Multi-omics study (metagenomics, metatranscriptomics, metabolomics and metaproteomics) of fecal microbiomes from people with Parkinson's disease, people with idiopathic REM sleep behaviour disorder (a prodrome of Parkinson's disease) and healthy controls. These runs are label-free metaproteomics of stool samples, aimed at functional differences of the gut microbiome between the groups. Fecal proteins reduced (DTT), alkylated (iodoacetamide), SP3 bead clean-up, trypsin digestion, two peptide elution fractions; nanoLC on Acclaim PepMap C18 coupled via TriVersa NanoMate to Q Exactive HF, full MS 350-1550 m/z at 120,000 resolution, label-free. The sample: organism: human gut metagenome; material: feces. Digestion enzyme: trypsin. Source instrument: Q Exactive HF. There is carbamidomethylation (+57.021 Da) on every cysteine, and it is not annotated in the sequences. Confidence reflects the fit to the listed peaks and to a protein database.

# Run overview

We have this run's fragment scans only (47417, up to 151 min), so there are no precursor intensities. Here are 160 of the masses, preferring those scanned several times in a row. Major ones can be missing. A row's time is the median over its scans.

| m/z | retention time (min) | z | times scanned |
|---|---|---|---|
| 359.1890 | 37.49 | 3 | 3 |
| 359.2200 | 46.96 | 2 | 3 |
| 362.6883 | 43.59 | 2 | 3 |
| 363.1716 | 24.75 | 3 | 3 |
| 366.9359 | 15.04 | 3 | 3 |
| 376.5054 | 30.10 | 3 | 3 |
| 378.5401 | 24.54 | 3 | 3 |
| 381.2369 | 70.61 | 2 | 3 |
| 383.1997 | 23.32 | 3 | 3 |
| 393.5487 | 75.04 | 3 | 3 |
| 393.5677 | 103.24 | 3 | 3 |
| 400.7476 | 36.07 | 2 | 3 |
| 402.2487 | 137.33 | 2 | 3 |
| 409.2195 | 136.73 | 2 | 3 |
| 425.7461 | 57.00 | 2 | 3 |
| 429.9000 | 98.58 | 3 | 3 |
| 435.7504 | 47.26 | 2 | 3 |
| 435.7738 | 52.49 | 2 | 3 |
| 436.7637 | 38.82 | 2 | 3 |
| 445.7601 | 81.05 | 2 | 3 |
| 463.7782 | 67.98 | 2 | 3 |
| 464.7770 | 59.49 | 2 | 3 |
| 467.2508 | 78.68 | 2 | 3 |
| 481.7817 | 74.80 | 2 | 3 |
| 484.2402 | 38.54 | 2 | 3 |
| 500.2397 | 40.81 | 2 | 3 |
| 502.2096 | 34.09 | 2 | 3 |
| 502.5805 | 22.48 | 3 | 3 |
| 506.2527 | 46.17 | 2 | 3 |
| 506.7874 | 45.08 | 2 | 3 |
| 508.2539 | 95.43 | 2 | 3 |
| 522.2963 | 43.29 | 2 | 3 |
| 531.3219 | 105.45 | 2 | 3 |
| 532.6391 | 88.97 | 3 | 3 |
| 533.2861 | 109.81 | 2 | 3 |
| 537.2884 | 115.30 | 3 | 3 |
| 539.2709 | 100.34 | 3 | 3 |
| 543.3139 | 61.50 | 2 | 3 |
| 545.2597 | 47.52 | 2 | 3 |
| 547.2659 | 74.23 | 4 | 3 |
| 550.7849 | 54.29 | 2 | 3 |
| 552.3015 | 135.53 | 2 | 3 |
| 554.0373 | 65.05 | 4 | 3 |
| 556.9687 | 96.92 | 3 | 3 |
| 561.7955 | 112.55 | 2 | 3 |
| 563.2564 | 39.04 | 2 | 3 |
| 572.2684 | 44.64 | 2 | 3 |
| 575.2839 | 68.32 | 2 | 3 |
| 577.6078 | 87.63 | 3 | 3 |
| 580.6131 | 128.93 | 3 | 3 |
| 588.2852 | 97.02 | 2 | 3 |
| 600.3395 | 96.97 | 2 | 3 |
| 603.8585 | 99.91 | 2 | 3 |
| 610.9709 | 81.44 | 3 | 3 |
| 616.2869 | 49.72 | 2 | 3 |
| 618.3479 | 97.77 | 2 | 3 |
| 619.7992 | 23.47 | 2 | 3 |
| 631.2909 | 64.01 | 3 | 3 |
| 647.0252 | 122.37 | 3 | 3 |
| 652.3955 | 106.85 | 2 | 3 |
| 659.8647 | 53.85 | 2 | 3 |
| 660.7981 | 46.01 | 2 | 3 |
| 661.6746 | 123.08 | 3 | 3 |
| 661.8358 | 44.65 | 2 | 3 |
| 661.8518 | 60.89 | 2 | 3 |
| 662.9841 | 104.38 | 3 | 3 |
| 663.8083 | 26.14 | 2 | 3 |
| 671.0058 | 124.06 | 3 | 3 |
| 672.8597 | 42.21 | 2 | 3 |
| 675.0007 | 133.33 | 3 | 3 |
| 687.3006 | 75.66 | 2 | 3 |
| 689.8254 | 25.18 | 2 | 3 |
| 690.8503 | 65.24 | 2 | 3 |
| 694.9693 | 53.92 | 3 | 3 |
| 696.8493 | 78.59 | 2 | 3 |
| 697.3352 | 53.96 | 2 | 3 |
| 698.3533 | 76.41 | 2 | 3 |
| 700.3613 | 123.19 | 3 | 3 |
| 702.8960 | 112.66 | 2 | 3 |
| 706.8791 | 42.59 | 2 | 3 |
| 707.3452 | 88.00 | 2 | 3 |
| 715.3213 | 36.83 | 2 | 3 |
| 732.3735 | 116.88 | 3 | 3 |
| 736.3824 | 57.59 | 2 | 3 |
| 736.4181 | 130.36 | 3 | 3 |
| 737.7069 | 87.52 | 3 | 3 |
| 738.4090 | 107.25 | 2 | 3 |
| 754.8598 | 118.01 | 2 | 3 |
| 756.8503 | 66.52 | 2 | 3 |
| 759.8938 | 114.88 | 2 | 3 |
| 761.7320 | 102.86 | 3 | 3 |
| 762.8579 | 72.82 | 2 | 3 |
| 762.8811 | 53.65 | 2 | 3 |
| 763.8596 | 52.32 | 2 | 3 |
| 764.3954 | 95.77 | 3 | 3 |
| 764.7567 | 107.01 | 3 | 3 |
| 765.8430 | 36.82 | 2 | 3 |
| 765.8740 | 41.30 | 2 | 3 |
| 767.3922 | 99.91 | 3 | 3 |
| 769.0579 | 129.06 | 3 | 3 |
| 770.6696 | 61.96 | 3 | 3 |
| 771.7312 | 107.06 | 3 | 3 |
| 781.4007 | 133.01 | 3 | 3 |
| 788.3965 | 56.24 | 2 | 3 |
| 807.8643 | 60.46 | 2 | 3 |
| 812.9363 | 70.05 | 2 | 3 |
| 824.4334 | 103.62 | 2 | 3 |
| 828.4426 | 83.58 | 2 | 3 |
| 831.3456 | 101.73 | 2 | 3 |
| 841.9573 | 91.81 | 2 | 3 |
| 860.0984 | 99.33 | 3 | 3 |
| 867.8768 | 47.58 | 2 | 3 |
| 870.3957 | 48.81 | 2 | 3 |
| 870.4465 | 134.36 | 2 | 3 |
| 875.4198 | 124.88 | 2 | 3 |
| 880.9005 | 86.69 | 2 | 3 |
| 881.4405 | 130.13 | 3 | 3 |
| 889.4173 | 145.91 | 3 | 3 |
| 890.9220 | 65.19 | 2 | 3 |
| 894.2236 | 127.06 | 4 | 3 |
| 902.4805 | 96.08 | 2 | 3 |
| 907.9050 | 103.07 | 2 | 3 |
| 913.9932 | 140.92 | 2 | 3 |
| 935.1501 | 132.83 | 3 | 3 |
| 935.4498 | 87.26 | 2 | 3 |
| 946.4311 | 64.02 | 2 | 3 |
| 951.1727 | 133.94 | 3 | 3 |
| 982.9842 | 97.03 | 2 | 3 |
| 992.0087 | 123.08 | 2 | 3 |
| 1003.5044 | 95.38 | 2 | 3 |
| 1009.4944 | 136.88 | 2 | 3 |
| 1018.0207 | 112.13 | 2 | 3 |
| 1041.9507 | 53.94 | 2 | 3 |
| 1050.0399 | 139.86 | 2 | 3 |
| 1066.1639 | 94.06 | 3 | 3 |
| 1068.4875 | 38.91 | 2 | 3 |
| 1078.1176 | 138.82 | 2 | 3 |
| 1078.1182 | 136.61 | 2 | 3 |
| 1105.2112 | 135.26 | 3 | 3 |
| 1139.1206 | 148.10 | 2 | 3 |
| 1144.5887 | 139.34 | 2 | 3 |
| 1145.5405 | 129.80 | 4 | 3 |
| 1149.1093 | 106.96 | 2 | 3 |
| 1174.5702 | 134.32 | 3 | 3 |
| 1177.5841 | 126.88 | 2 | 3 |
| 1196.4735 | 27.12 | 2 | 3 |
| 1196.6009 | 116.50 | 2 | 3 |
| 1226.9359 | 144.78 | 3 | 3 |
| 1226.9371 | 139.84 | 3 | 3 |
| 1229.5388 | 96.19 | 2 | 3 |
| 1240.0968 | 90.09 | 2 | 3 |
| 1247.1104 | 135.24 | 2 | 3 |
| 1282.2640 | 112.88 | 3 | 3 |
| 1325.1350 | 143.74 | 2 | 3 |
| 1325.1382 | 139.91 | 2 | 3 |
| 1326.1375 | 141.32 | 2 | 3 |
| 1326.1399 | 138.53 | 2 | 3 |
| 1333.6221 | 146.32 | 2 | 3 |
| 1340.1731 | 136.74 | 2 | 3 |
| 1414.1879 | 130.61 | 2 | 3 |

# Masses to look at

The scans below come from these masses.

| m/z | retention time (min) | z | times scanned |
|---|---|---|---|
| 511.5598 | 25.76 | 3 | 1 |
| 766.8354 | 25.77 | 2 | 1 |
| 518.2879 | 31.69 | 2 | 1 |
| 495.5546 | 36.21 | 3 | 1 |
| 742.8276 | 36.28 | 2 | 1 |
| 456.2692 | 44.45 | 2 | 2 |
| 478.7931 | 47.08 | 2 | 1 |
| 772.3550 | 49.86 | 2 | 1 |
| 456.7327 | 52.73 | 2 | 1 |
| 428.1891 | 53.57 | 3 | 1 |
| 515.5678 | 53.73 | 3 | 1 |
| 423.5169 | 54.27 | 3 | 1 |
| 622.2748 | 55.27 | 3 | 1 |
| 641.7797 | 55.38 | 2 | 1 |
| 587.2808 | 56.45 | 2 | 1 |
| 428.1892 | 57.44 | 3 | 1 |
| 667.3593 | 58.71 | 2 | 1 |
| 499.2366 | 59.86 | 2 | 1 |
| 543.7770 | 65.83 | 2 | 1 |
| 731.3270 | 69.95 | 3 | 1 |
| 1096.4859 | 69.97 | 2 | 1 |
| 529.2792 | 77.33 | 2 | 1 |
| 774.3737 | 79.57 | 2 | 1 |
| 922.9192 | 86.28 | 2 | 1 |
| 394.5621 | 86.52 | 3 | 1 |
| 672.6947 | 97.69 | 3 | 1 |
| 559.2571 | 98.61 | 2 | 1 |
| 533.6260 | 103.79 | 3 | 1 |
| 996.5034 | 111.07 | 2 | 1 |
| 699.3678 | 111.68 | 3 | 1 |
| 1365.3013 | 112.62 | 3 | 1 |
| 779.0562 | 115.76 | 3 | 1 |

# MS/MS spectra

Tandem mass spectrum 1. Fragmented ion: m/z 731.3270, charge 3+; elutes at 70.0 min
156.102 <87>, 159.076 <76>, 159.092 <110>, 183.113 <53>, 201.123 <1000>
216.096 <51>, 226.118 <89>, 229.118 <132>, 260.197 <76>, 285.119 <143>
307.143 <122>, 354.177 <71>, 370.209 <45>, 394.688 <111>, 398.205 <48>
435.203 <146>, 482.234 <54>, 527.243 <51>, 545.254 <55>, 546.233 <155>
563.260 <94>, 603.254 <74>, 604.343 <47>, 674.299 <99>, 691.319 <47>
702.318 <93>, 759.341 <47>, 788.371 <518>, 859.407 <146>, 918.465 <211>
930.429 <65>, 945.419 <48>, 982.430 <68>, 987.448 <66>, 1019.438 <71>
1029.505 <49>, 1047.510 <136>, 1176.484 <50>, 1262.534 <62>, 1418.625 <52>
Peak labels: immonium W at 159.092 | a2 at 201.123 | int(PQ) at 226.118 | b2 at 229.118 | y2 at 307.143 | int(PQQ) at 354.177 | y7(2+) at 394.688 | y4 at 435.203 | int(PQQGA) at 482.234 | y5-17 at 546.233 | y5 at 563.260 | y6 at 691.319 | y7 at 788.371 | y8 at 859.407 | b9 at 930.429 | y18(2+) at 982.430 | b10 at 987.448 | y9 at 1019.438 | y11 at 1262.534 | y13 at 1418.625
Likeliest peptide: DISGYTHGVGWCAPQQGACK, almost certain, 99%

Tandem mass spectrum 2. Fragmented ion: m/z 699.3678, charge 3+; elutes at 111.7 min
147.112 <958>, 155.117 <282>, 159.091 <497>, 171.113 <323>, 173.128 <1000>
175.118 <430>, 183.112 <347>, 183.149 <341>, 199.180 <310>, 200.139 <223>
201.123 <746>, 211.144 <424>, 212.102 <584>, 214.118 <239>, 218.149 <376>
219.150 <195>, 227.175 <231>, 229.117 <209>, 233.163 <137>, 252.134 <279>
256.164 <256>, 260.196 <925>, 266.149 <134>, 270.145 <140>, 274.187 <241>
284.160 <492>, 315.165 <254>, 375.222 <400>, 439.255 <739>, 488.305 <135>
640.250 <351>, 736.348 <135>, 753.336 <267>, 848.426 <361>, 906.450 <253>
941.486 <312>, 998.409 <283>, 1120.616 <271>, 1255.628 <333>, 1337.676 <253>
Peak labels: y1 at 147.112 | int(LG) at 171.113 | a2 at 173.128 | b2-18 at 183.112 | int(IP-28) at 183.149 | int(LL-28) at 199.180 | b2 at 201.123 | int(IP) at 211.144 | int(VN) at 214.118 | int(LL) at 227.175 | int(LD) at 229.117 | y2 at 260.196 | b3-18 at 284.160 | int(TVN) at 315.165 | y3 at 375.222 | int(PLLD) at 439.255 | y4 at 488.305 | y15(2+) at 848.426 | y10 at 1120.616 | y12 at 1337.676
Likeliest peptide: ISTVNMLGCHDGIPLLDLK, highly likely, 90%

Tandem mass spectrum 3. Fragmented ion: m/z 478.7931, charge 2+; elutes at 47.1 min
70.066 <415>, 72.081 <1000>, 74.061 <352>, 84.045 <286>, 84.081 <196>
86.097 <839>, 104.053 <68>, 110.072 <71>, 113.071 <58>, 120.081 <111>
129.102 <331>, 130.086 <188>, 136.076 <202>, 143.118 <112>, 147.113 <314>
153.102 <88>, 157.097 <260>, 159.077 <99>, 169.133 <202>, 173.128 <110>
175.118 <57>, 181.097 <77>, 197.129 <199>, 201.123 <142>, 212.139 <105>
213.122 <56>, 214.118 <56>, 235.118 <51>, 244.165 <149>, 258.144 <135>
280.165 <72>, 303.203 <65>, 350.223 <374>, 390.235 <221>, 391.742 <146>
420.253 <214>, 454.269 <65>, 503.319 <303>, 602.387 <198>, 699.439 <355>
Peak labels: immonium P at 70.066 | immonium V at 72.081 | immonium T at 74.061 | immonium K-17 at 84.081 | immonium L/I at 86.097 | a2 at 129.102 | y1-17 at 130.086 | y1 at 147.113 | b2 at 157.097 | int(GT) at 159.077 | int(PV-28) at 169.133 | int(IS-28) at 173.128 | int(PV) at 197.129 | int(IS) at 201.123 | b3 at 258.144 | y3 at 303.203 | y7(2+) at 350.223 | y4 at 390.235 | y8-18(2+) at 391.742 | y9-18(2+) at 420.253 | b5 at 454.269 | y5 at 503.319 | y6 at 602.387 | y7 at 699.439
Likeliest peptide: VGTPVISGVK, almost certain, 99%

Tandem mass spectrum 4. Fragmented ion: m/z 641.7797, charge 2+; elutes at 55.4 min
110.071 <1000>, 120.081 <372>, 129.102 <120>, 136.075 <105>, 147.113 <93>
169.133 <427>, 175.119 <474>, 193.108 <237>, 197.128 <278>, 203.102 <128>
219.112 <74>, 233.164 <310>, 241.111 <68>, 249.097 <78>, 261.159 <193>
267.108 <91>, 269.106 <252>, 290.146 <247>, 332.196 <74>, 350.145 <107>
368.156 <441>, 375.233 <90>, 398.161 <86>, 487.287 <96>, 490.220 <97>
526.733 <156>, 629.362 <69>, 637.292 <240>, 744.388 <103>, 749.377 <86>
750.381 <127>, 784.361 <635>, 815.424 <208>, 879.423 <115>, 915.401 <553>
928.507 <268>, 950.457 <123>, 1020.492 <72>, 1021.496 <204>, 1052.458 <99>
Peak labels: immonium H at 110.071 | immonium F at 120.081 | y1 at 175.119 | a2 at 203.102 | int(HM-28) at 241.111 | int(EH-18) at 249.097 | int(EH) at 267.108 | int(HM) at 269.106 | y2 at 290.146 | b3-18 at 350.145 | b3 at 368.156 | y4 at 490.220 | y8(2+) at 526.733 | y5 at 637.292 | y6 at 784.361 | y7 at 915.401 | y8 at 1052.458
Likeliest peptide: TEHMFFGE[+14.0157]DR, more likely than not, 80% or TEHMFFGED[+14.0157]R, less likely, 10%
The site of the modification is ambiguous.

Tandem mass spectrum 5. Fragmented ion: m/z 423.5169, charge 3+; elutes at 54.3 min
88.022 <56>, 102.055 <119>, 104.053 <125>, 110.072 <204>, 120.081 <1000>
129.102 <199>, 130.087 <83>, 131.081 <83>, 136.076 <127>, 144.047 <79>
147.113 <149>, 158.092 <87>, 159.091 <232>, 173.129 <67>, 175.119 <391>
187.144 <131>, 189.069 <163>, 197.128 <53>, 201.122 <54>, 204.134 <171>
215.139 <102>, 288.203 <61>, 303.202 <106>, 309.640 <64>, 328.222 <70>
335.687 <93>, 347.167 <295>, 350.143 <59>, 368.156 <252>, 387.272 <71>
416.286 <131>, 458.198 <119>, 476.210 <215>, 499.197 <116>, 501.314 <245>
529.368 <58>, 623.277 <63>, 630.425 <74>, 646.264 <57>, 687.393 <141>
Peak labels: immonium E at 102.055 | immonium M at 104.053 | immonium H at 110.072 | immonium F at 120.081 | y1-17 at 158.092 | y1 at 175.119 | b3-18 at 350.143 | b3 at 368.156 | y4-18 at 458.198 | y4 at 476.210 | b4 at 499.197 | y5 at 623.277 | b5 at 646.264
Likeliest peptide: TEHMFFGEDR, almost certain, 98%

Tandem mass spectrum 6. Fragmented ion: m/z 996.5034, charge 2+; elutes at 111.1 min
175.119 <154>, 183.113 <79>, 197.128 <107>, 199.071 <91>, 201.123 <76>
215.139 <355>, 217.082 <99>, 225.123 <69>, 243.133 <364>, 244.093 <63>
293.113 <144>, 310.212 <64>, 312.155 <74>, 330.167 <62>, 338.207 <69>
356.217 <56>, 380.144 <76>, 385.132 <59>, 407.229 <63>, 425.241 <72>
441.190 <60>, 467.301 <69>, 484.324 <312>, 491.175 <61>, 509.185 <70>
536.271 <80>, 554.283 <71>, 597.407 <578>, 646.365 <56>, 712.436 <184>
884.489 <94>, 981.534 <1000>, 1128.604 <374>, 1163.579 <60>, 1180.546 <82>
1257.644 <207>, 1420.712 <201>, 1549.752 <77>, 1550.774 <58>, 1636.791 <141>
Peak labels: no assignments
Likeliest peptide: unknown

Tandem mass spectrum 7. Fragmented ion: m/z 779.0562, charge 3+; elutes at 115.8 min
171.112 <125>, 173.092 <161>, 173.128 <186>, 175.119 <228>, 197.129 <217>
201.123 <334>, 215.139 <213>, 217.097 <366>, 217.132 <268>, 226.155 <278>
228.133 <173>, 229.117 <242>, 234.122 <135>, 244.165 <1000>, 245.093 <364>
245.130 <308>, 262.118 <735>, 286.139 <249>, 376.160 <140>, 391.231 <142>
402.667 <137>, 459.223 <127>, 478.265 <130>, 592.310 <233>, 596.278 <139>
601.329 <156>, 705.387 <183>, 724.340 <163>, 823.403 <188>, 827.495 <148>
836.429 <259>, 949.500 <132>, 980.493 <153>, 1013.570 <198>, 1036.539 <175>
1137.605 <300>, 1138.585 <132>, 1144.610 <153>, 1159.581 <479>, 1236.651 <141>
Peak labels: int(VT-28) at 173.128 | int(VT) at 201.123 | y2-18 at 226.155 | int(QV) at 228.133 | a2 at 234.122 | y2 at 244.165 | b2-17 at 245.093 | int(IM) at 245.130 | b2 at 262.118 | b3 at 376.160 | y3 at 391.231 | int(PFVD) at 459.223 | y4 at 478.265 | y5 at 592.310 | int(PFVDH) at 596.278 | y6 at 705.387 | int(PFVDHQ) at 724.340 | y7 at 836.429 | y8 at 949.500 | y17(2+) at 980.493 | y9 at 1036.539 | y10 at 1137.605 | y11 at 1236.651
Likeliest peptide: FNNPFVDHQVTSIMLNSFPK, almost certain, 99%

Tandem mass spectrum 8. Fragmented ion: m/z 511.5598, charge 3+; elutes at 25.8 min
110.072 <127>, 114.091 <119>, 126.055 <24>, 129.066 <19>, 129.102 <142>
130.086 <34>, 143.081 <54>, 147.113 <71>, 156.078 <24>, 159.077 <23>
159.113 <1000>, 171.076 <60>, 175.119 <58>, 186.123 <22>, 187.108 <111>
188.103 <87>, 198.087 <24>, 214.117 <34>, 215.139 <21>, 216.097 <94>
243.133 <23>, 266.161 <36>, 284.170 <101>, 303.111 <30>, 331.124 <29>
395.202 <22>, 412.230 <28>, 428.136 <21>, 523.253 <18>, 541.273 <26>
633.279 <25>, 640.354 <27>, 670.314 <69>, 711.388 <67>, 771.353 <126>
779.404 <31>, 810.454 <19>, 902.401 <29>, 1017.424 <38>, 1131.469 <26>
Peak labels: immonium H at 110.072 | y1-18 at 129.102 | y1-17 at 130.086 | y1 at 147.113 | a2 at 159.113 | int(VN-28) at 186.123 | b2 at 187.108 | int(NT-28) at 188.103 | int(NT-18) at 198.087 | int(VN) at 214.117 | int(NT) at 216.097 | y2-18 at 266.161 | y2 at 284.170 | int(TND) at 331.124 | y3-17 at 395.202 | y3 at 412.230 | y4-18 at 523.253 | y4 at 541.273 | y5 at 670.314 | y6 at 771.353 | y7 at 902.401 | y8 at 1017.424 | y9 at 1131.469
Likeliest peptide: SVNTNDMTEEQHK, almost certain, 99%

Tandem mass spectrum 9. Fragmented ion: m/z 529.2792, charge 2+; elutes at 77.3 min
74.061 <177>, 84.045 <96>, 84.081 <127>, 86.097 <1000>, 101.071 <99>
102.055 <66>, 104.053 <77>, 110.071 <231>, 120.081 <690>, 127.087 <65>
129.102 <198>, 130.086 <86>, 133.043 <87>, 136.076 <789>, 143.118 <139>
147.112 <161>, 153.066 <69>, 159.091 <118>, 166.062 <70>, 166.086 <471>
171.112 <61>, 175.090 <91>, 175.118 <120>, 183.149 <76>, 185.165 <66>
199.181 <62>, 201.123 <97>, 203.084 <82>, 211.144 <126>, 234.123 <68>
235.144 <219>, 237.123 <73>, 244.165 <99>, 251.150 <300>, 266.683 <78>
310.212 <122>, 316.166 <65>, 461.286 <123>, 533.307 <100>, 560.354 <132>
Peak labels: immonium T at 74.061 | immonium L/I at 86.097 | immonium H at 110.071 | immonium F at 120.081 | immonium C(cam) at 133.043 | y1 at 166.086 | int(PL-28) at 183.149 | int(PL) at 211.144 | y2 at 237.123 | b2 at 251.150 | int(PLV) at 310.212 | b4 at 461.286 | b5 at 560.354
Likeliest peptide: LHPLVCTAF, almost certain, 99%

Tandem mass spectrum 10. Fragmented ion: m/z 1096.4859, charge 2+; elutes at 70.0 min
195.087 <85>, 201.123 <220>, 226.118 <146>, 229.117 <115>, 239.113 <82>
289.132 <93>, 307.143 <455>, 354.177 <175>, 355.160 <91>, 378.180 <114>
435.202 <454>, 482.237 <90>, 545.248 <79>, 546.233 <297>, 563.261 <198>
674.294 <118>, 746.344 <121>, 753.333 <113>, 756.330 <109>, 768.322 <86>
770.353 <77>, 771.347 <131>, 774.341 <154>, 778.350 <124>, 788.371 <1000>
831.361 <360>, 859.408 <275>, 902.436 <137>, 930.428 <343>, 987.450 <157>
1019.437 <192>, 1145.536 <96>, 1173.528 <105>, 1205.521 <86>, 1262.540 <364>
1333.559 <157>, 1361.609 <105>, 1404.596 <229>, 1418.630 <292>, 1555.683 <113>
The same neutral mass as scan 1, in a different charge state and at about the same time. The peaks in common include scan 1's y2, y4, y5, y7, y8, y9, y11 and y13.
Peak labels: int(HG) at 195.087 | a2 at 201.123 | int(PQ) at 226.118 | b2 at 229.117 | int(TH) at 239.113 | y2-18 at 289.132 | y2 at 307.143 | int(PQQ) at 354.177 | b4-18 at 355.160 | y3 at 378.180 | y4 at 435.202 | int(PQQGA) at 482.237 | y5-17 at 546.233 | y5 at 563.261 | y6-17 at 674.294 | a7 at 746.344 | b7-18 at 756.330 | y7-17 at 771.347 | b7 at 774.341 | y14(2+) at 778.350 | y7 at 788.371 | b8 at 831.361 | y8 at 859.408 | a9 at 902.436 | b9 at 930.428 | b10 at 987.450 | y9 at 1019.437 | a11 at 1145.536 | b11 at 1173.528 | y10 at 1205.521 | y11 at 1262.540 | b12 at 1333.559 | y12 at 1361.609 | b13 at 1404.596 | y13 at 1418.630 | y14 at 1555.683
Likeliest peptide: DISGYTHGVGWCAPQQGACK, almost certain, 99%

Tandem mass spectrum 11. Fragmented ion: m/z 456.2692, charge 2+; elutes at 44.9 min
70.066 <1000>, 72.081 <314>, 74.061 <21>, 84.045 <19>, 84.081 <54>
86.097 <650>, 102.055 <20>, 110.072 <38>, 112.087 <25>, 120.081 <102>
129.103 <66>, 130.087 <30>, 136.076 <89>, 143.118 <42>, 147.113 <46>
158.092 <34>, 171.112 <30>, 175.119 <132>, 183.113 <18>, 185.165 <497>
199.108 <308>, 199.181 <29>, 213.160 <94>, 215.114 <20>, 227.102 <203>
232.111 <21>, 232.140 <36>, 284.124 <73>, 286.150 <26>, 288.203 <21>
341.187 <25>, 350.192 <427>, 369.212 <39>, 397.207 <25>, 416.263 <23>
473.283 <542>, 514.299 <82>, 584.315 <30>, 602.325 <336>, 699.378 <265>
Peak labels: immonium P at 70.066 | immonium V at 72.081 | immonium E-18 at 84.045 | immonium L/I at 86.097 | immonium E at 102.055 | immonium R-17 at 112.087 | int(GI-28) at 143.118 | y1-17 at 158.092 | int(GI) at 171.112 | y1 at 175.119 | a2 at 185.165 | int(PE-28) at 199.108 | b2 at 213.160 | y2-17 at 215.114 | int(PE) at 227.102 | y2 at 232.140 | int(PEG) at 284.124 | y3-17 at 286.150 | y7-18(2+) at 341.187 | y7(2+) at 350.192 | int(PEGI) at 397.207 | y4 at 416.263 | y5 at 473.283 | y6-18 at 584.315 | y6 at 602.325 | y7 at 699.378
Likeliest peptide: LVPEGIAGR, almost certain, 99%

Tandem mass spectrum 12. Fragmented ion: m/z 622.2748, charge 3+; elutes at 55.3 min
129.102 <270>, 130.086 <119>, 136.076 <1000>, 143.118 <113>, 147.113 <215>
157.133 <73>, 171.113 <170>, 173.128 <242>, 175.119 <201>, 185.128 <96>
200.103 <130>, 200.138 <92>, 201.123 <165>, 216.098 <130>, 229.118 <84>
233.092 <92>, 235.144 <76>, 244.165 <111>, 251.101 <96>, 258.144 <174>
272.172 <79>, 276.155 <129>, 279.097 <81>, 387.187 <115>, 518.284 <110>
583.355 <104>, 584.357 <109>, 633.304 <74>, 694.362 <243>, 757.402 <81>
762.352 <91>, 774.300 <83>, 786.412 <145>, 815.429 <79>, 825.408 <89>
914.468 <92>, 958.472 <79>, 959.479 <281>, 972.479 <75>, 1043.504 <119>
Peak labels: y1-18 at 129.102 | y1-17 at 130.086 | immonium Y at 136.076 | y1 at 147.113 | a2 at 251.101 | y2-18 at 258.144 | y2 at 276.155 | b2 at 279.097 | y3-18 at 387.187 | y4 at 518.284 | y5 at 633.304 | y6 at 762.352 | b7 at 774.300
Likeliest peptide: YDAAHTDLSEEDLEEK, highly likely, 90%

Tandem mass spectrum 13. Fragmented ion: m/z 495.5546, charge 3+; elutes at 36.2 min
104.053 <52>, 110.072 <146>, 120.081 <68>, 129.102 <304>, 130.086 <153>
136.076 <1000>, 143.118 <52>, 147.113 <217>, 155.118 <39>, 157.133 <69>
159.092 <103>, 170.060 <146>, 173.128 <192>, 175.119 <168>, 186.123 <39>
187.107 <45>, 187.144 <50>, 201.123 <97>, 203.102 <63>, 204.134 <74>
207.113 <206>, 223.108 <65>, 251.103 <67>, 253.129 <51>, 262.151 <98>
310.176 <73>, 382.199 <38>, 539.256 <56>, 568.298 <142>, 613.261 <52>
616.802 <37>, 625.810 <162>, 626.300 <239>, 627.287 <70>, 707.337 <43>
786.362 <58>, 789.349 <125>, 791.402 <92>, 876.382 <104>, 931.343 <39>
Peak labels: immonium M at 104.053 | immonium H at 110.072 | y1-18 at 129.102 | y1-17 at 130.086 | immonium Y at 136.076 | y1 at 147.113 | a2 at 173.128 | b2 at 201.123 | y2 at 310.176 | y5 at 613.261
Likeliest peptide: LSDYQHQGDMYK, highly likely, 90%

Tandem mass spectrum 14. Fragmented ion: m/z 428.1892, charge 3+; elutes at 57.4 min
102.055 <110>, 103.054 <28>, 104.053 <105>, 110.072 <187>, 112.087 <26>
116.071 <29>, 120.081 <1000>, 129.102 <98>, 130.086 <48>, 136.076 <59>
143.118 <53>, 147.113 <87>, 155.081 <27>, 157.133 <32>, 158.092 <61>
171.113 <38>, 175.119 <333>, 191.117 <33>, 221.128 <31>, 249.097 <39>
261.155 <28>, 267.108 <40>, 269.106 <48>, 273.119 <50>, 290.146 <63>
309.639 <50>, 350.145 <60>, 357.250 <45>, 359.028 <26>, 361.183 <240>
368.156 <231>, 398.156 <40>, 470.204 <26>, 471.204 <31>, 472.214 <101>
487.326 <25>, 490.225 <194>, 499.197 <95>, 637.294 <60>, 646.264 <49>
Relative to scan 5, the neutral mass is about 14.02 Da heavier. Shared peaks include that scan's b3, b4, b5 and y1. Moved by the same mass: that scan's y4 to 490.225, y5 to 637.294.
Peak labels: immonium E at 102.055 | immonium M at 104.053 | immonium H at 110.072 | immonium R-17 at 112.087 | immonium F at 120.081 | y1-17 at 158.092 | y1 at 175.119 | int(EH-18) at 249.097 | int(EH) at 267.108 | int(HM) at 269.106 | y2-17 at 273.119 | y2 at 290.146 | b3-18 at 350.145 | b3 at 368.156 | a4 at 471.204 | y4-18 at 472.214 | y4 at 490.225 | b4 at 499.197 | y5 at 637.294 | b5 at 646.264
Likeliest peptide: TEHMFFGE[+14.0157]DR, highly likely, 85%

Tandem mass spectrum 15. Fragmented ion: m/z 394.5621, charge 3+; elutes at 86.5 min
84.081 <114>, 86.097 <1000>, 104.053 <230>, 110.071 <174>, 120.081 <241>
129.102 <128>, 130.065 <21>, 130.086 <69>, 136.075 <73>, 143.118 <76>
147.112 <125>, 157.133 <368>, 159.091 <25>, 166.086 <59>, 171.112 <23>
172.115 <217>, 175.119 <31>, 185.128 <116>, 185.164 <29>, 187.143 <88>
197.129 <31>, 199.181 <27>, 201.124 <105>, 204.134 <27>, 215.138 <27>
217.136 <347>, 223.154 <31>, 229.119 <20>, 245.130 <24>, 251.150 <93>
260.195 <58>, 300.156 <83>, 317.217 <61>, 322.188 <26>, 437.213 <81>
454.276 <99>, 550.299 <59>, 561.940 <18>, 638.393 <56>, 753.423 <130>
Peak labels: immonium K-17 at 84.081 | immonium L/I at 86.097 | immonium M at 104.053 | immonium H at 110.071 | y1-18 at 129.102 | y1-17 at 130.086 | int(LG-28) at 143.118 | y1 at 147.112 | int(IA-28) at 157.133 | int(LG) at 171.112 | int(IA) at 185.128 | int(LD-28) at 201.124 | y2 at 204.134 | a2 at 217.136 | int(IH-28) at 223.154 | int(LD) at 229.119 | b2 at 245.130 | int(IH) at 251.150 | int(ALD) at 300.156 | y3 at 317.217 | int(AIH) at 322.188 | int(DAIH) at 437.213 | y4 at 454.276 | y6 at 638.393 | y7 at 753.423
Likeliest peptide: MIALDAIHLGK, almost certain, 99%

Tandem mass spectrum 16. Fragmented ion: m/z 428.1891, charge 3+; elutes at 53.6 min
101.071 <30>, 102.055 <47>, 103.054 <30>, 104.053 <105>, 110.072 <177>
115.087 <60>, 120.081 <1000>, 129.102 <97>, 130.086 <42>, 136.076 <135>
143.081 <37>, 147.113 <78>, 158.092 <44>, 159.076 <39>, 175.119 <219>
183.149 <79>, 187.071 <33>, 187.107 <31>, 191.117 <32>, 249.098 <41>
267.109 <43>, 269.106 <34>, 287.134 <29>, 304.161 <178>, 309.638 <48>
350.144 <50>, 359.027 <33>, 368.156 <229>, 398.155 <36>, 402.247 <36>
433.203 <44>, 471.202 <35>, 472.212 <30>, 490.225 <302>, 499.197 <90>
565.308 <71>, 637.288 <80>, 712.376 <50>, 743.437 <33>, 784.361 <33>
Peak labels: no assignments
Likeliest peptide: no confident match

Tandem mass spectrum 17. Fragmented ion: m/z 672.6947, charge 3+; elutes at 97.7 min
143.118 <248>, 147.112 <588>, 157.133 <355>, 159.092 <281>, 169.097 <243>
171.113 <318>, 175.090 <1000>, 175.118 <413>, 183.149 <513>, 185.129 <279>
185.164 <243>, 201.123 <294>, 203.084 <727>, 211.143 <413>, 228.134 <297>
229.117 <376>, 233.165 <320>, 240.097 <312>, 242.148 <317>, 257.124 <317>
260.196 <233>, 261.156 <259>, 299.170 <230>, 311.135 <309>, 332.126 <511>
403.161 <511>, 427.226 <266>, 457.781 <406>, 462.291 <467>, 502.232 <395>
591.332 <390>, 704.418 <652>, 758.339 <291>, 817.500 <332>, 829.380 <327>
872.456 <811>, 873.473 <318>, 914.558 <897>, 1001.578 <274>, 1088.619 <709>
Peak labels: int(AV-28) at 143.118 | y1 at 147.112 | int(AV) at 171.113 | a2 at 175.090 | int(PL-28) at 183.149 | b2 at 203.084 | int(PL) at 211.143 | int(VQ) at 228.134 | int(QQ) at 257.124 | y2 at 260.196 | int(AVQ) at 299.170 | b3 at 332.126 | b4 at 403.161 | int(AVQQ) at 427.226 | y8(2+) at 457.781 | y4 at 462.291 | b5 at 502.232 | y5 at 591.332 | y6 at 704.418 | b7 at 758.339 | y7 at 817.500 | b8 at 829.380 | y8 at 914.558 | y9 at 1001.578 | y10 at 1088.619
Likeliest peptide: AMEAVQQAVSSPLLETTIK, almost certain, 99%

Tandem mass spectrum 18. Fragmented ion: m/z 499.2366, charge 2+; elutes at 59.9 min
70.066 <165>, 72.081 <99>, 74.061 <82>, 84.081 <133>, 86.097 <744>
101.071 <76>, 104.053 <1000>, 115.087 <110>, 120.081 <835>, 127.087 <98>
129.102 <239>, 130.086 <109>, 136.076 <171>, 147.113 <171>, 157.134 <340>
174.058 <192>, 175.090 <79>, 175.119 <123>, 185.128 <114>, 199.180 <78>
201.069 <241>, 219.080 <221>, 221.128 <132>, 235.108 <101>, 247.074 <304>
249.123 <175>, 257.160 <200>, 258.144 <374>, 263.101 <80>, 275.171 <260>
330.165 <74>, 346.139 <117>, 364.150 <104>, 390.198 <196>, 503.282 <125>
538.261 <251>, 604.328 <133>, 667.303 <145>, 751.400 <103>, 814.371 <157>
Peak labels: immonium T at 74.061 | immonium K-17 at 84.081 | immonium L/I at 86.097 | immonium Q at 101.071 | immonium M at 104.053 | immonium F at 120.081 | y1-18 at 129.102 | y1-17 at 130.086 | y1 at 147.113 | a2 at 219.080 | int(FT-28) at 221.128 | int(DF-28) at 235.108 | b2 at 247.074 | int(FT) at 249.123 | y2-18 at 257.160 | y2-17 at 258.144 | int(DF) at 263.101 | y2 at 275.171 | int(TLD) at 330.165 | int(DFT-18) at 346.139 | int(DFT) at 364.150 | y3 at 390.198 | y4 at 503.282 | y5 at 604.328 | y6 at 751.400
Likeliest peptide: MDFTLDQK, almost certain, 99%

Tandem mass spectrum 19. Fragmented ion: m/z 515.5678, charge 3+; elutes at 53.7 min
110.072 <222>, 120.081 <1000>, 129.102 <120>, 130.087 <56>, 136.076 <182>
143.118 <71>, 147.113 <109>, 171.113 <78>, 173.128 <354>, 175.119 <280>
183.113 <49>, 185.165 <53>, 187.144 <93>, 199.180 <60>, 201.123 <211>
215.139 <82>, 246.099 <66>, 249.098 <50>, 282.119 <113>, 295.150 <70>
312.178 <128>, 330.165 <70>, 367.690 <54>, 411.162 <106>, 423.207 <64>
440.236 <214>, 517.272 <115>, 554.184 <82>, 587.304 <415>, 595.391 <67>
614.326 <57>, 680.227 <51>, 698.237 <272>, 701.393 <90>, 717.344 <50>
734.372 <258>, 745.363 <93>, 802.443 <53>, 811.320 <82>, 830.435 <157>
Peak labels: immonium H at 110.072 | immonium F at 120.081 | y1 at 175.119 | b3 at 282.119 | y2-17 at 295.150 | y2 at 312.178 | y5(2+) at 367.690 | b4 at 411.162 | y3-17 at 423.207 | y3 at 440.236 | y4 at 587.304 | b7-18 at 680.227 | b7 at 698.237 | y5-17 at 717.344 | y5 at 734.372 | b8 at 811.320 | y6-17 at 830.435
Likeliest peptide: GSHEN[+0.9840]GDIFFQHR, highly likely, 95%

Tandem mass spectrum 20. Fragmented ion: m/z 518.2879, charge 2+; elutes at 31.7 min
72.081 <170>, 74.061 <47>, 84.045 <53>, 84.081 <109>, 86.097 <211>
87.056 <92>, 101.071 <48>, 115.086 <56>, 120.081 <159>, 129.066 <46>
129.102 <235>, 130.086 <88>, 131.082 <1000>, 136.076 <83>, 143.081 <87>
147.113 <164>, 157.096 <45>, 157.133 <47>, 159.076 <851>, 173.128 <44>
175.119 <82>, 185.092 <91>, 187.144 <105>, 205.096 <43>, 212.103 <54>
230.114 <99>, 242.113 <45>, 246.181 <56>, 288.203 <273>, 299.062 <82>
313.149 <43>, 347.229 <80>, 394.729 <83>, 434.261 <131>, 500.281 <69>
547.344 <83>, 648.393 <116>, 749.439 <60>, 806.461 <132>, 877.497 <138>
Peak labels: immonium V at 72.081 | immonium T at 74.061 | immonium K-17 at 84.081 | immonium L/I at 86.097 | int(AG-28) at 101.071 | int(AA-28) at 115.086 | int(AG) at 129.066 | y1-18 at 129.102 | y1-17 at 130.086 | a2 at 131.082 | int(AA) at 143.081 | y1 at 147.113 | b2 at 159.076 | b3-18 at 212.103 | b3 at 230.114 | y2 at 246.181 | y3 at 347.229 | y8-18(2+) at 394.729 | y4 at 434.261 | y5 at 547.344 | y6 at 648.393 | y7 at 749.439 | y8 at 806.461 | y9 at 877.497
Likeliest peptide: SAAGTTLSTVK, almost certain, 99%

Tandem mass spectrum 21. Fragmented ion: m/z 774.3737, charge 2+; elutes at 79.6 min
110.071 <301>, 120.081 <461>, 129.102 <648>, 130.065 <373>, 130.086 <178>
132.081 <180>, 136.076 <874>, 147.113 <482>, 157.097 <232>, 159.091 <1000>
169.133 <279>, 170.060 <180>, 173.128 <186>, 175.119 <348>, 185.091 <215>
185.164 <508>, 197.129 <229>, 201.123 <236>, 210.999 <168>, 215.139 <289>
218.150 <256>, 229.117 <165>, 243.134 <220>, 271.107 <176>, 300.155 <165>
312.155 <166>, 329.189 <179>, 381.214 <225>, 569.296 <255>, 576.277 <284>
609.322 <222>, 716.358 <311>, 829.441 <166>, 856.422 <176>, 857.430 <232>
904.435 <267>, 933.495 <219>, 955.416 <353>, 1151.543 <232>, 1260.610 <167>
Peak labels: immonium F at 120.081 | y1-18 at 129.102 | y1-17 at 130.086 | immonium Y at 136.076 | y1 at 147.113 | immonium W at 159.091 | y2-17 at 201.123 | y2 at 218.150 | y3 at 381.214 | y5 at 569.296 | y6 at 716.358 | y7 at 829.441 | y11 at 1260.610
Likeliest peptide: WTSNTEIFSTYAK, almost certain, 99%

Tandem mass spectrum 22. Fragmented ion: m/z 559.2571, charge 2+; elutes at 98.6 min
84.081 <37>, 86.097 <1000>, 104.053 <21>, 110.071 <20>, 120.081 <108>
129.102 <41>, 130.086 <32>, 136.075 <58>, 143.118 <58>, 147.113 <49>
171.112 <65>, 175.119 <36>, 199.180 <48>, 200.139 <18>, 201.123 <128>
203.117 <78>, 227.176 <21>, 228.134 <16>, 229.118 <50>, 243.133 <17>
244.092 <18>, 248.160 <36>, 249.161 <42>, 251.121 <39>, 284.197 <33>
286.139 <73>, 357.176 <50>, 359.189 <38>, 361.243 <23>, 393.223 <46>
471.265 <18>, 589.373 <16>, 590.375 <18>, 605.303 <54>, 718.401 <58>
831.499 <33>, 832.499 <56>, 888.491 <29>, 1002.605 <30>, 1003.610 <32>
Peak labels: no assignments
Likeliest peptide: none found

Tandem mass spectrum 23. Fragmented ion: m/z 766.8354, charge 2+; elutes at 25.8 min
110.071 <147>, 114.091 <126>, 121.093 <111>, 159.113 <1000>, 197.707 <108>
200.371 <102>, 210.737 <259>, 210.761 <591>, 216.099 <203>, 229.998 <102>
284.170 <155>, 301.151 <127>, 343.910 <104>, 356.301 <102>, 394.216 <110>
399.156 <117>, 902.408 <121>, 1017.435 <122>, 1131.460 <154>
Same neutral mass as scan 8, in a different charge state and at about the same time. The peaks in common include scan 8's y2, y7, y8 and y9.
Peak labels: immonium H at 110.071 | a2 at 159.113 | int(NT) at 216.099 | y2 at 284.170 | b3 at 301.151 | y7 at 902.408 | y8 at 1017.435 | y9 at 1131.460
Likeliest peptide: SVNTNDMTEEQHK, highly likely, 90%

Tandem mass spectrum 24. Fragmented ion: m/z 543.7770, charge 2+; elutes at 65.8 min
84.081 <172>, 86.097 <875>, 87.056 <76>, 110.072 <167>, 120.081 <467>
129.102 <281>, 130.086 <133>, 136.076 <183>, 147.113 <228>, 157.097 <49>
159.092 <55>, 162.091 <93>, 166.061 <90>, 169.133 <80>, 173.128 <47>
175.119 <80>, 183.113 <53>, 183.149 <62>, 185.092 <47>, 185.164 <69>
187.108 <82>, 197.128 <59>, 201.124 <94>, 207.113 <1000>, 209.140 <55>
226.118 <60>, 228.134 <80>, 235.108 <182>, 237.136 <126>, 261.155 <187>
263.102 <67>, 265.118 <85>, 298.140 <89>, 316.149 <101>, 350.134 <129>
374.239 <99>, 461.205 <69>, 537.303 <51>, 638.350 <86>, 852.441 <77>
Peak labels: immonium K-17 at 84.081 | immonium L/I at 86.097 | immonium N at 87.056 | immonium F at 120.081 | y1-18 at 129.102 | y1-17 at 130.086 | immonium Y at 136.076 | y1 at 147.113 | int(VT-28) at 173.128 | int(VT-18) at 183.113 | int(VT) at 201.124 | a2 at 207.113 | int(LN) at 228.134 | b2 at 235.108 | y2 at 261.155 | int(FD) at 263.102 | int(TY) at 265.118 | int(DVT-18) at 298.140 | int(DVT) at 316.149 | b3 at 350.134 | y3 at 374.239 | y4 at 537.303 | y5 at 638.350 | y7 at 852.441
Likeliest peptide: SFDVTYLNK, almost certain, 99%

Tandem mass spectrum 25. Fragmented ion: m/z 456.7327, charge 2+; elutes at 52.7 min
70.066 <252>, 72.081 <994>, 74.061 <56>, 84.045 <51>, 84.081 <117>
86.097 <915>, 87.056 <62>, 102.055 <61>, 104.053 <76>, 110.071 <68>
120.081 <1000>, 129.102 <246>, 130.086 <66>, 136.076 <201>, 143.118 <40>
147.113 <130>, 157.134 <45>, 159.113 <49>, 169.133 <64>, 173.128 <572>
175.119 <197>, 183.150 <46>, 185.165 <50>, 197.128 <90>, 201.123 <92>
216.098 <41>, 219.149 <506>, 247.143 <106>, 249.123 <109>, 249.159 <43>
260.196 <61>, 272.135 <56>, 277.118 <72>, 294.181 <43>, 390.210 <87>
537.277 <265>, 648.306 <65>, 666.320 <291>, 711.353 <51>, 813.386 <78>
Peak labels: immonium V at 72.081 | immonium T at 74.061 | immonium E-18 at 84.045 | immonium N at 87.056 | immonium E at 102.055 | immonium F at 120.081 | y1 at 175.119 | int(TN) at 216.098 | a2 at 219.149 | b2 at 247.143 | int(FT) at 249.123 | y2-17 at 272.135 | int(FE) at 277.118 | y3 at 390.210 | y4 at 537.277 | y5-18 at 648.306 | y5 at 666.320 | y6 at 813.386
Likeliest peptide: VFEFTNR, almost certain, 99%

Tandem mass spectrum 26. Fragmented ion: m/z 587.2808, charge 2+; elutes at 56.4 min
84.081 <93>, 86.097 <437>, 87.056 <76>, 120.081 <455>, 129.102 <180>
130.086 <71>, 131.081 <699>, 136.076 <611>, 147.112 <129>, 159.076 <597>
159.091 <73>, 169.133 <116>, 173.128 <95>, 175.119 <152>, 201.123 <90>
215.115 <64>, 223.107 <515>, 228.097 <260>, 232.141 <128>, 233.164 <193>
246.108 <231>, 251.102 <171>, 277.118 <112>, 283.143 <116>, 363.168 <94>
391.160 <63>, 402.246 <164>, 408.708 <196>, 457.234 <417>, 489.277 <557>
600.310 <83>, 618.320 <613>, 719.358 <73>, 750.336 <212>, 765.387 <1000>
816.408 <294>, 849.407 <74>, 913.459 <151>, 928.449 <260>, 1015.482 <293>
Peak labels: immonium L/I at 86.097 | immonium F at 120.081 | a2 at 131.081 | immonium Y at 136.076 | b2 at 159.076 | y1 at 175.119 | y2-17 at 215.115 | int(SY-28) at 223.107 | b3-18 at 228.097 | y2 at 232.141 | b3 at 246.108 | int(SY) at 251.102 | int(FE) at 277.118 | b4-18 at 391.160 | y4 at 402.246 | y5 at 489.277 | y6-18 at 600.310 | y6 at 618.320 | y7 at 765.387 | y8 at 928.449 | y9 at 1015.482
Likeliest peptide: SASYFESGIGR, almost certain, 99%

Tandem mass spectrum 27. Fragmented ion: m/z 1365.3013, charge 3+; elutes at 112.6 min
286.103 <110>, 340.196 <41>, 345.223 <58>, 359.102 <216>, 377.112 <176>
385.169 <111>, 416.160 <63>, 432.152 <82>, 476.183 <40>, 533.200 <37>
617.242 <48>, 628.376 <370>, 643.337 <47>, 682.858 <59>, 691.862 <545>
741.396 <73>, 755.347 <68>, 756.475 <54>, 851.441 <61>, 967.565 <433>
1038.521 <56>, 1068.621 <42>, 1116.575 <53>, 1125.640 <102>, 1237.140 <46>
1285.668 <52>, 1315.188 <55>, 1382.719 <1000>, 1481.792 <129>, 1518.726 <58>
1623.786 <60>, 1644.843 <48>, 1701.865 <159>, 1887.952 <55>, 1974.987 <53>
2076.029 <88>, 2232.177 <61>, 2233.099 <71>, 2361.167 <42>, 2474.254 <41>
Peak labels: int(PNK) at 340.196 | y3 at 345.223 | b3-18 at 359.102 | b3 at 377.112 | int(PCGT) at 416.160 | int(CVGD) at 432.152 | b4 at 476.183 | b5 at 533.200 | int(PLMCD) at 617.242 | y6 at 628.376 | y12(2+) at 643.337 | y13-18(2+) at 682.858 | y13(2+) at 691.862 | y14(2+) at 741.396 | y7 at 756.475 | y16(2+) at 851.441 | y9 at 967.565 | y19(2+) at 1038.521 | y10 at 1068.621 | y21(2+) at 1116.575 | y11 at 1125.640 | y23(2+) at 1237.140 | y12 at 1285.668 | y25(2+) at 1315.188 | y13 at 1382.719 | y14 at 1481.792 | y15 at 1644.843 | y16 at 1701.865 | y17 at 1887.952 | y18 at 1974.987 | y19 at 2076.029
Likeliest peptide: DTCVGDSGGPLMCDGVLQGVTSWGYVPCGTPNKPSVAVR, almost certain, 99%

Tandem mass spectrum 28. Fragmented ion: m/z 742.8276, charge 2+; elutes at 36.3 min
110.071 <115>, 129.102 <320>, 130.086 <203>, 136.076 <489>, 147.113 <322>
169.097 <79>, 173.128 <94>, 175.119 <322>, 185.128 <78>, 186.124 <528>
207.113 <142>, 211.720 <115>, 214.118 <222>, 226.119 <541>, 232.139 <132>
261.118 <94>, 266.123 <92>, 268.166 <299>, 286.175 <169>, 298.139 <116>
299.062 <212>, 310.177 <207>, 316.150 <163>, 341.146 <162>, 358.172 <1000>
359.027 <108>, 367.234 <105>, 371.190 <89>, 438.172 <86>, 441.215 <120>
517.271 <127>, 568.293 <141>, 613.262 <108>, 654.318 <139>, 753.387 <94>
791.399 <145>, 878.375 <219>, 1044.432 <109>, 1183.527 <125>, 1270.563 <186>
Same neutral mass as scan 13, in a different charge state and at about the same time. The peaks in common include that scan's y1, y2 and y5.
Peak labels: immonium H at 110.071 | y1-18 at 129.102 | y1-17 at 130.086 | immonium Y at 136.076 | y1 at 147.113 | a2 at 173.128 | b3-18 at 298.139 | y2 at 310.177 | b3 at 316.150 | int(HQGD) at 438.172 | y3 at 441.215 | y5 at 613.262 | y7 at 878.375 | b9 at 1044.432
Likeliest peptide: LSDYQHQGDMYK, almost certain, 99%

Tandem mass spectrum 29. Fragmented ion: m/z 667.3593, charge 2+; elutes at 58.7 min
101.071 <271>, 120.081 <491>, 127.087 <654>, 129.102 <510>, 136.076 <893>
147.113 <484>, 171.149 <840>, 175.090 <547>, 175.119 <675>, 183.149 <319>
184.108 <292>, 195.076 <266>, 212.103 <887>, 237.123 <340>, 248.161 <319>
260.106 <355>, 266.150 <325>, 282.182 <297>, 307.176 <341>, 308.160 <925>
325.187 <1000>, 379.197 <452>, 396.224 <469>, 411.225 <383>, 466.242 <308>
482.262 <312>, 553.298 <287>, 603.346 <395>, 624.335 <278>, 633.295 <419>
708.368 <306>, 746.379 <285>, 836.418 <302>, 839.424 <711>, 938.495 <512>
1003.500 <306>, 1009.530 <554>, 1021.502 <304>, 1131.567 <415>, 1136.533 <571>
Peak labels: immonium Q at 101.071 | y1-18 at 129.102 | immonium Y at 136.076 | y1 at 147.113 | a2 at 184.108 | b2-17 at 195.076 | b2 at 212.103 | y2 at 248.161 | int(PLA) at 282.182 | b3-18 at 307.176 | b3-17 at 308.160 | b3 at 325.187 | b4-17 at 379.197 | b4 at 396.224 | y3 at 411.225 | y4 at 482.262 | y5 at 553.298 | y6 at 624.335 | y8 at 839.424 | y9 at 938.495 | y10 at 1009.530
Likeliest peptide: NPLAVSQAAAYTK, almost certain, 99%

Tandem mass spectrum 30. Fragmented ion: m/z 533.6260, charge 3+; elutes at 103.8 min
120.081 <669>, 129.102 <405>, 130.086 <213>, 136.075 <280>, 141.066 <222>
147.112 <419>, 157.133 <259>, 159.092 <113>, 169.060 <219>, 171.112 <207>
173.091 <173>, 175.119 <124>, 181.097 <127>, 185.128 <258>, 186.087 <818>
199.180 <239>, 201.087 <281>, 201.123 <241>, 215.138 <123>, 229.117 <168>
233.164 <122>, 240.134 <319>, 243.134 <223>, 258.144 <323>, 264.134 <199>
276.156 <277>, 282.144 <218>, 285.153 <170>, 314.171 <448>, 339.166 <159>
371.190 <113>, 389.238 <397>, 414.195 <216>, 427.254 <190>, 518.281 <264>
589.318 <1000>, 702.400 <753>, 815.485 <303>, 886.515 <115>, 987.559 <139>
Peak labels: y1-18 at 129.102 | y1-17 at 130.086 | y1 at 147.112 | int(AL-28) at 157.133 | b2-17 at 169.060 | int(TA) at 173.091 | int(AL) at 185.128 | b2 at 186.087 | int(AE) at 201.087 | int(VE-28) at 201.123 | int(EL-28) at 215.138 | int(VE) at 229.117 | int(EL) at 243.134 | y2-18 at 258.144 | y2 at 276.156 | b3 at 285.153 | int(IAE) at 314.171 | int(PTTA) at 371.190 | y3 at 389.238 | b4 at 414.195 | int(LIAE) at 427.254 | y4 at 518.281 | y5 at 589.318 | y6 at 702.400 | y7 at 815.485 | y8 at 886.515 | y9 at 987.559
Likeliest peptide: ANVEPTTALIAELEK, almost certain, 99%

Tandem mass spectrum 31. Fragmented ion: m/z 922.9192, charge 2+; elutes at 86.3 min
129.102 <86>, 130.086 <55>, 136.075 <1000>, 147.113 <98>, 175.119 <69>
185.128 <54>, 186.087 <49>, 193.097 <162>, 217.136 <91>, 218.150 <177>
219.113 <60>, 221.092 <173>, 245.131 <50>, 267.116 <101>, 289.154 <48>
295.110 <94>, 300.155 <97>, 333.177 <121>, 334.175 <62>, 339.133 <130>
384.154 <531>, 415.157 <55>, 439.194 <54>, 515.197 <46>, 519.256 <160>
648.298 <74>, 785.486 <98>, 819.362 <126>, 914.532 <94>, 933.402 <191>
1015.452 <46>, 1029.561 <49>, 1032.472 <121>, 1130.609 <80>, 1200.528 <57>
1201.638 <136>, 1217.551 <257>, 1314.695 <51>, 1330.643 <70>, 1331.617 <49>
Peak labels: y1-18 at 129.102 | y1-17 at 130.086 | immonium Y at 136.075 | y1 at 147.113 | int(GQ) at 186.087 | a2 at 193.097 | int(ML-28) at 217.136 | y2 at 218.150 | b2 at 221.092 | int(ML) at 245.131 | int(YM-28) at 267.116 | int(YM) at 295.110 | y3 at 333.177 | b3 at 384.154 | int(NGNE) at 415.157 | b4 at 515.197 | y4 at 519.256 | y5 at 648.298 | y7 at 819.362 | y8 at 933.402 | y9-17 at 1015.452 | y9 at 1032.472 | y11-17 at 1200.528 | y11 at 1217.551 | y12 at 1330.643
Likeliest peptide: GYYMLGQVNGNEWDAK, almost certain, 99%

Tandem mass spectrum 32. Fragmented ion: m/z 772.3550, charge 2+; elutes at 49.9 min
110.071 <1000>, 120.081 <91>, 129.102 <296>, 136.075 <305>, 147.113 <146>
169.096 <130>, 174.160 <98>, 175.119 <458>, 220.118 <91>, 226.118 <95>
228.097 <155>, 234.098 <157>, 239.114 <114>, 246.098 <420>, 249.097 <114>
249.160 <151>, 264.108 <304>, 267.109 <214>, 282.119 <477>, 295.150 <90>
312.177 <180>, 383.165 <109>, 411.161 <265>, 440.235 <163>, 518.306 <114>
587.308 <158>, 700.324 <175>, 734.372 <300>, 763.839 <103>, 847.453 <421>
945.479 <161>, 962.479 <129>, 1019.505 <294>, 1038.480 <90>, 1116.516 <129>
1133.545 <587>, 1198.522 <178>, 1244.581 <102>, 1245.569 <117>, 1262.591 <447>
Against scan 19, the neutral mass is about 0.99 Da lighter. Recurring here: that scan's b3, b4, y1, y2, y3, y4 and y5.
Peak labels: immonium H at 110.071 | immonium F at 120.081 | y1 at 175.119 | int(HE-28) at 239.114 | int(HE-18) at 249.097 | b3-18 at 264.108 | int(HE) at 267.109 | b3 at 282.119 | y2-17 at 295.150 | y2 at 312.177 | a4 at 383.165 | b4 at 411.161 | y3 at 440.235 | y4 at 587.308 | y11(2+) at 700.324 | y5 at 734.372 | precursor-17(2+) at 763.839 | y6 at 847.453 | y7 at 962.479 | y8 at 1019.505 | y9-17 at 1116.516 | y9 at 1133.545 | y10-18 at 1244.581 | y10-17 at 1245.569 | y10 at 1262.591
Likeliest peptide: GSHENGDIFFQHR, almost certain, 99%

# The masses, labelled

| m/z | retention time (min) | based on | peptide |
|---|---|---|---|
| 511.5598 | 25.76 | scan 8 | SVNTNDMTEEQHK |
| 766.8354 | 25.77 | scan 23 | SVNTNDMTEEQHK |
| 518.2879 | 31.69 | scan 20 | SAAGTTLSTVK |
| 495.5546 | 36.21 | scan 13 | LSDYQHQGDMYK |
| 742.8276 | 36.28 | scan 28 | LSDYQHQGDMYK |
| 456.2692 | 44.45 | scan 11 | LVPEGIAGR |
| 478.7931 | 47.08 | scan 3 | VGTPVISGVK |
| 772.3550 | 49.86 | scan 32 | GSHENGDIFFQHR |
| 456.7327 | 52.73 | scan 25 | VFEFTNR |
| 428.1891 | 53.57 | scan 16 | no label |
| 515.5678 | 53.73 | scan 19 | GSHEN[+0.9840]GDIFFQHR |
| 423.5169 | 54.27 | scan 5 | TEHMFFGEDR |
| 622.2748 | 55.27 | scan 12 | YDAAHTDLSEEDLEEK |
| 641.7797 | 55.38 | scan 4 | TEHMFFGE[+14.0157]DR (site uncertain) |
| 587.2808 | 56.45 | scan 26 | SASYFESGIGR |
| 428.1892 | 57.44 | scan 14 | TEHMFFGE[+14.0157]DR |
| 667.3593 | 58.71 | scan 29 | NPLAVSQAAAYTK |
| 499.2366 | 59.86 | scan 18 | MDFTLDQK |
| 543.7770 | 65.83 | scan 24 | SFDVTYLNK |
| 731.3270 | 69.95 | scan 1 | DISGYTHGVGWCAPQQGACK |
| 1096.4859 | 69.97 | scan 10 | DISGYTHGVGWCAPQQGACK |
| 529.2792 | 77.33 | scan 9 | LHPLVCTAF |
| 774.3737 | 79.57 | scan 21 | WTSNTEIFSTYAK |
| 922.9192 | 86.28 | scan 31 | GYYMLGQVNGNEWDAK |
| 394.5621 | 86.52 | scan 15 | MIALDAIHLGK |
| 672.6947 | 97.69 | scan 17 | AMEAVQQAVSSPLLETTIK |
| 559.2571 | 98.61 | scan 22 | no label |
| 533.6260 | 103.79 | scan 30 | ANVEPTTALIAELEK |
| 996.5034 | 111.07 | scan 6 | no label |
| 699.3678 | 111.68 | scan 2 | ISTVNMLGCHDGIPLLDLK |
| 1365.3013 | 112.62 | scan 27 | DTCVGDSGGPLMCDGVLQGVTSWGYVPCGTPNKPSVAVR |
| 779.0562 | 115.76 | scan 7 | FNNPFVDHQVTSIMLNSFPK |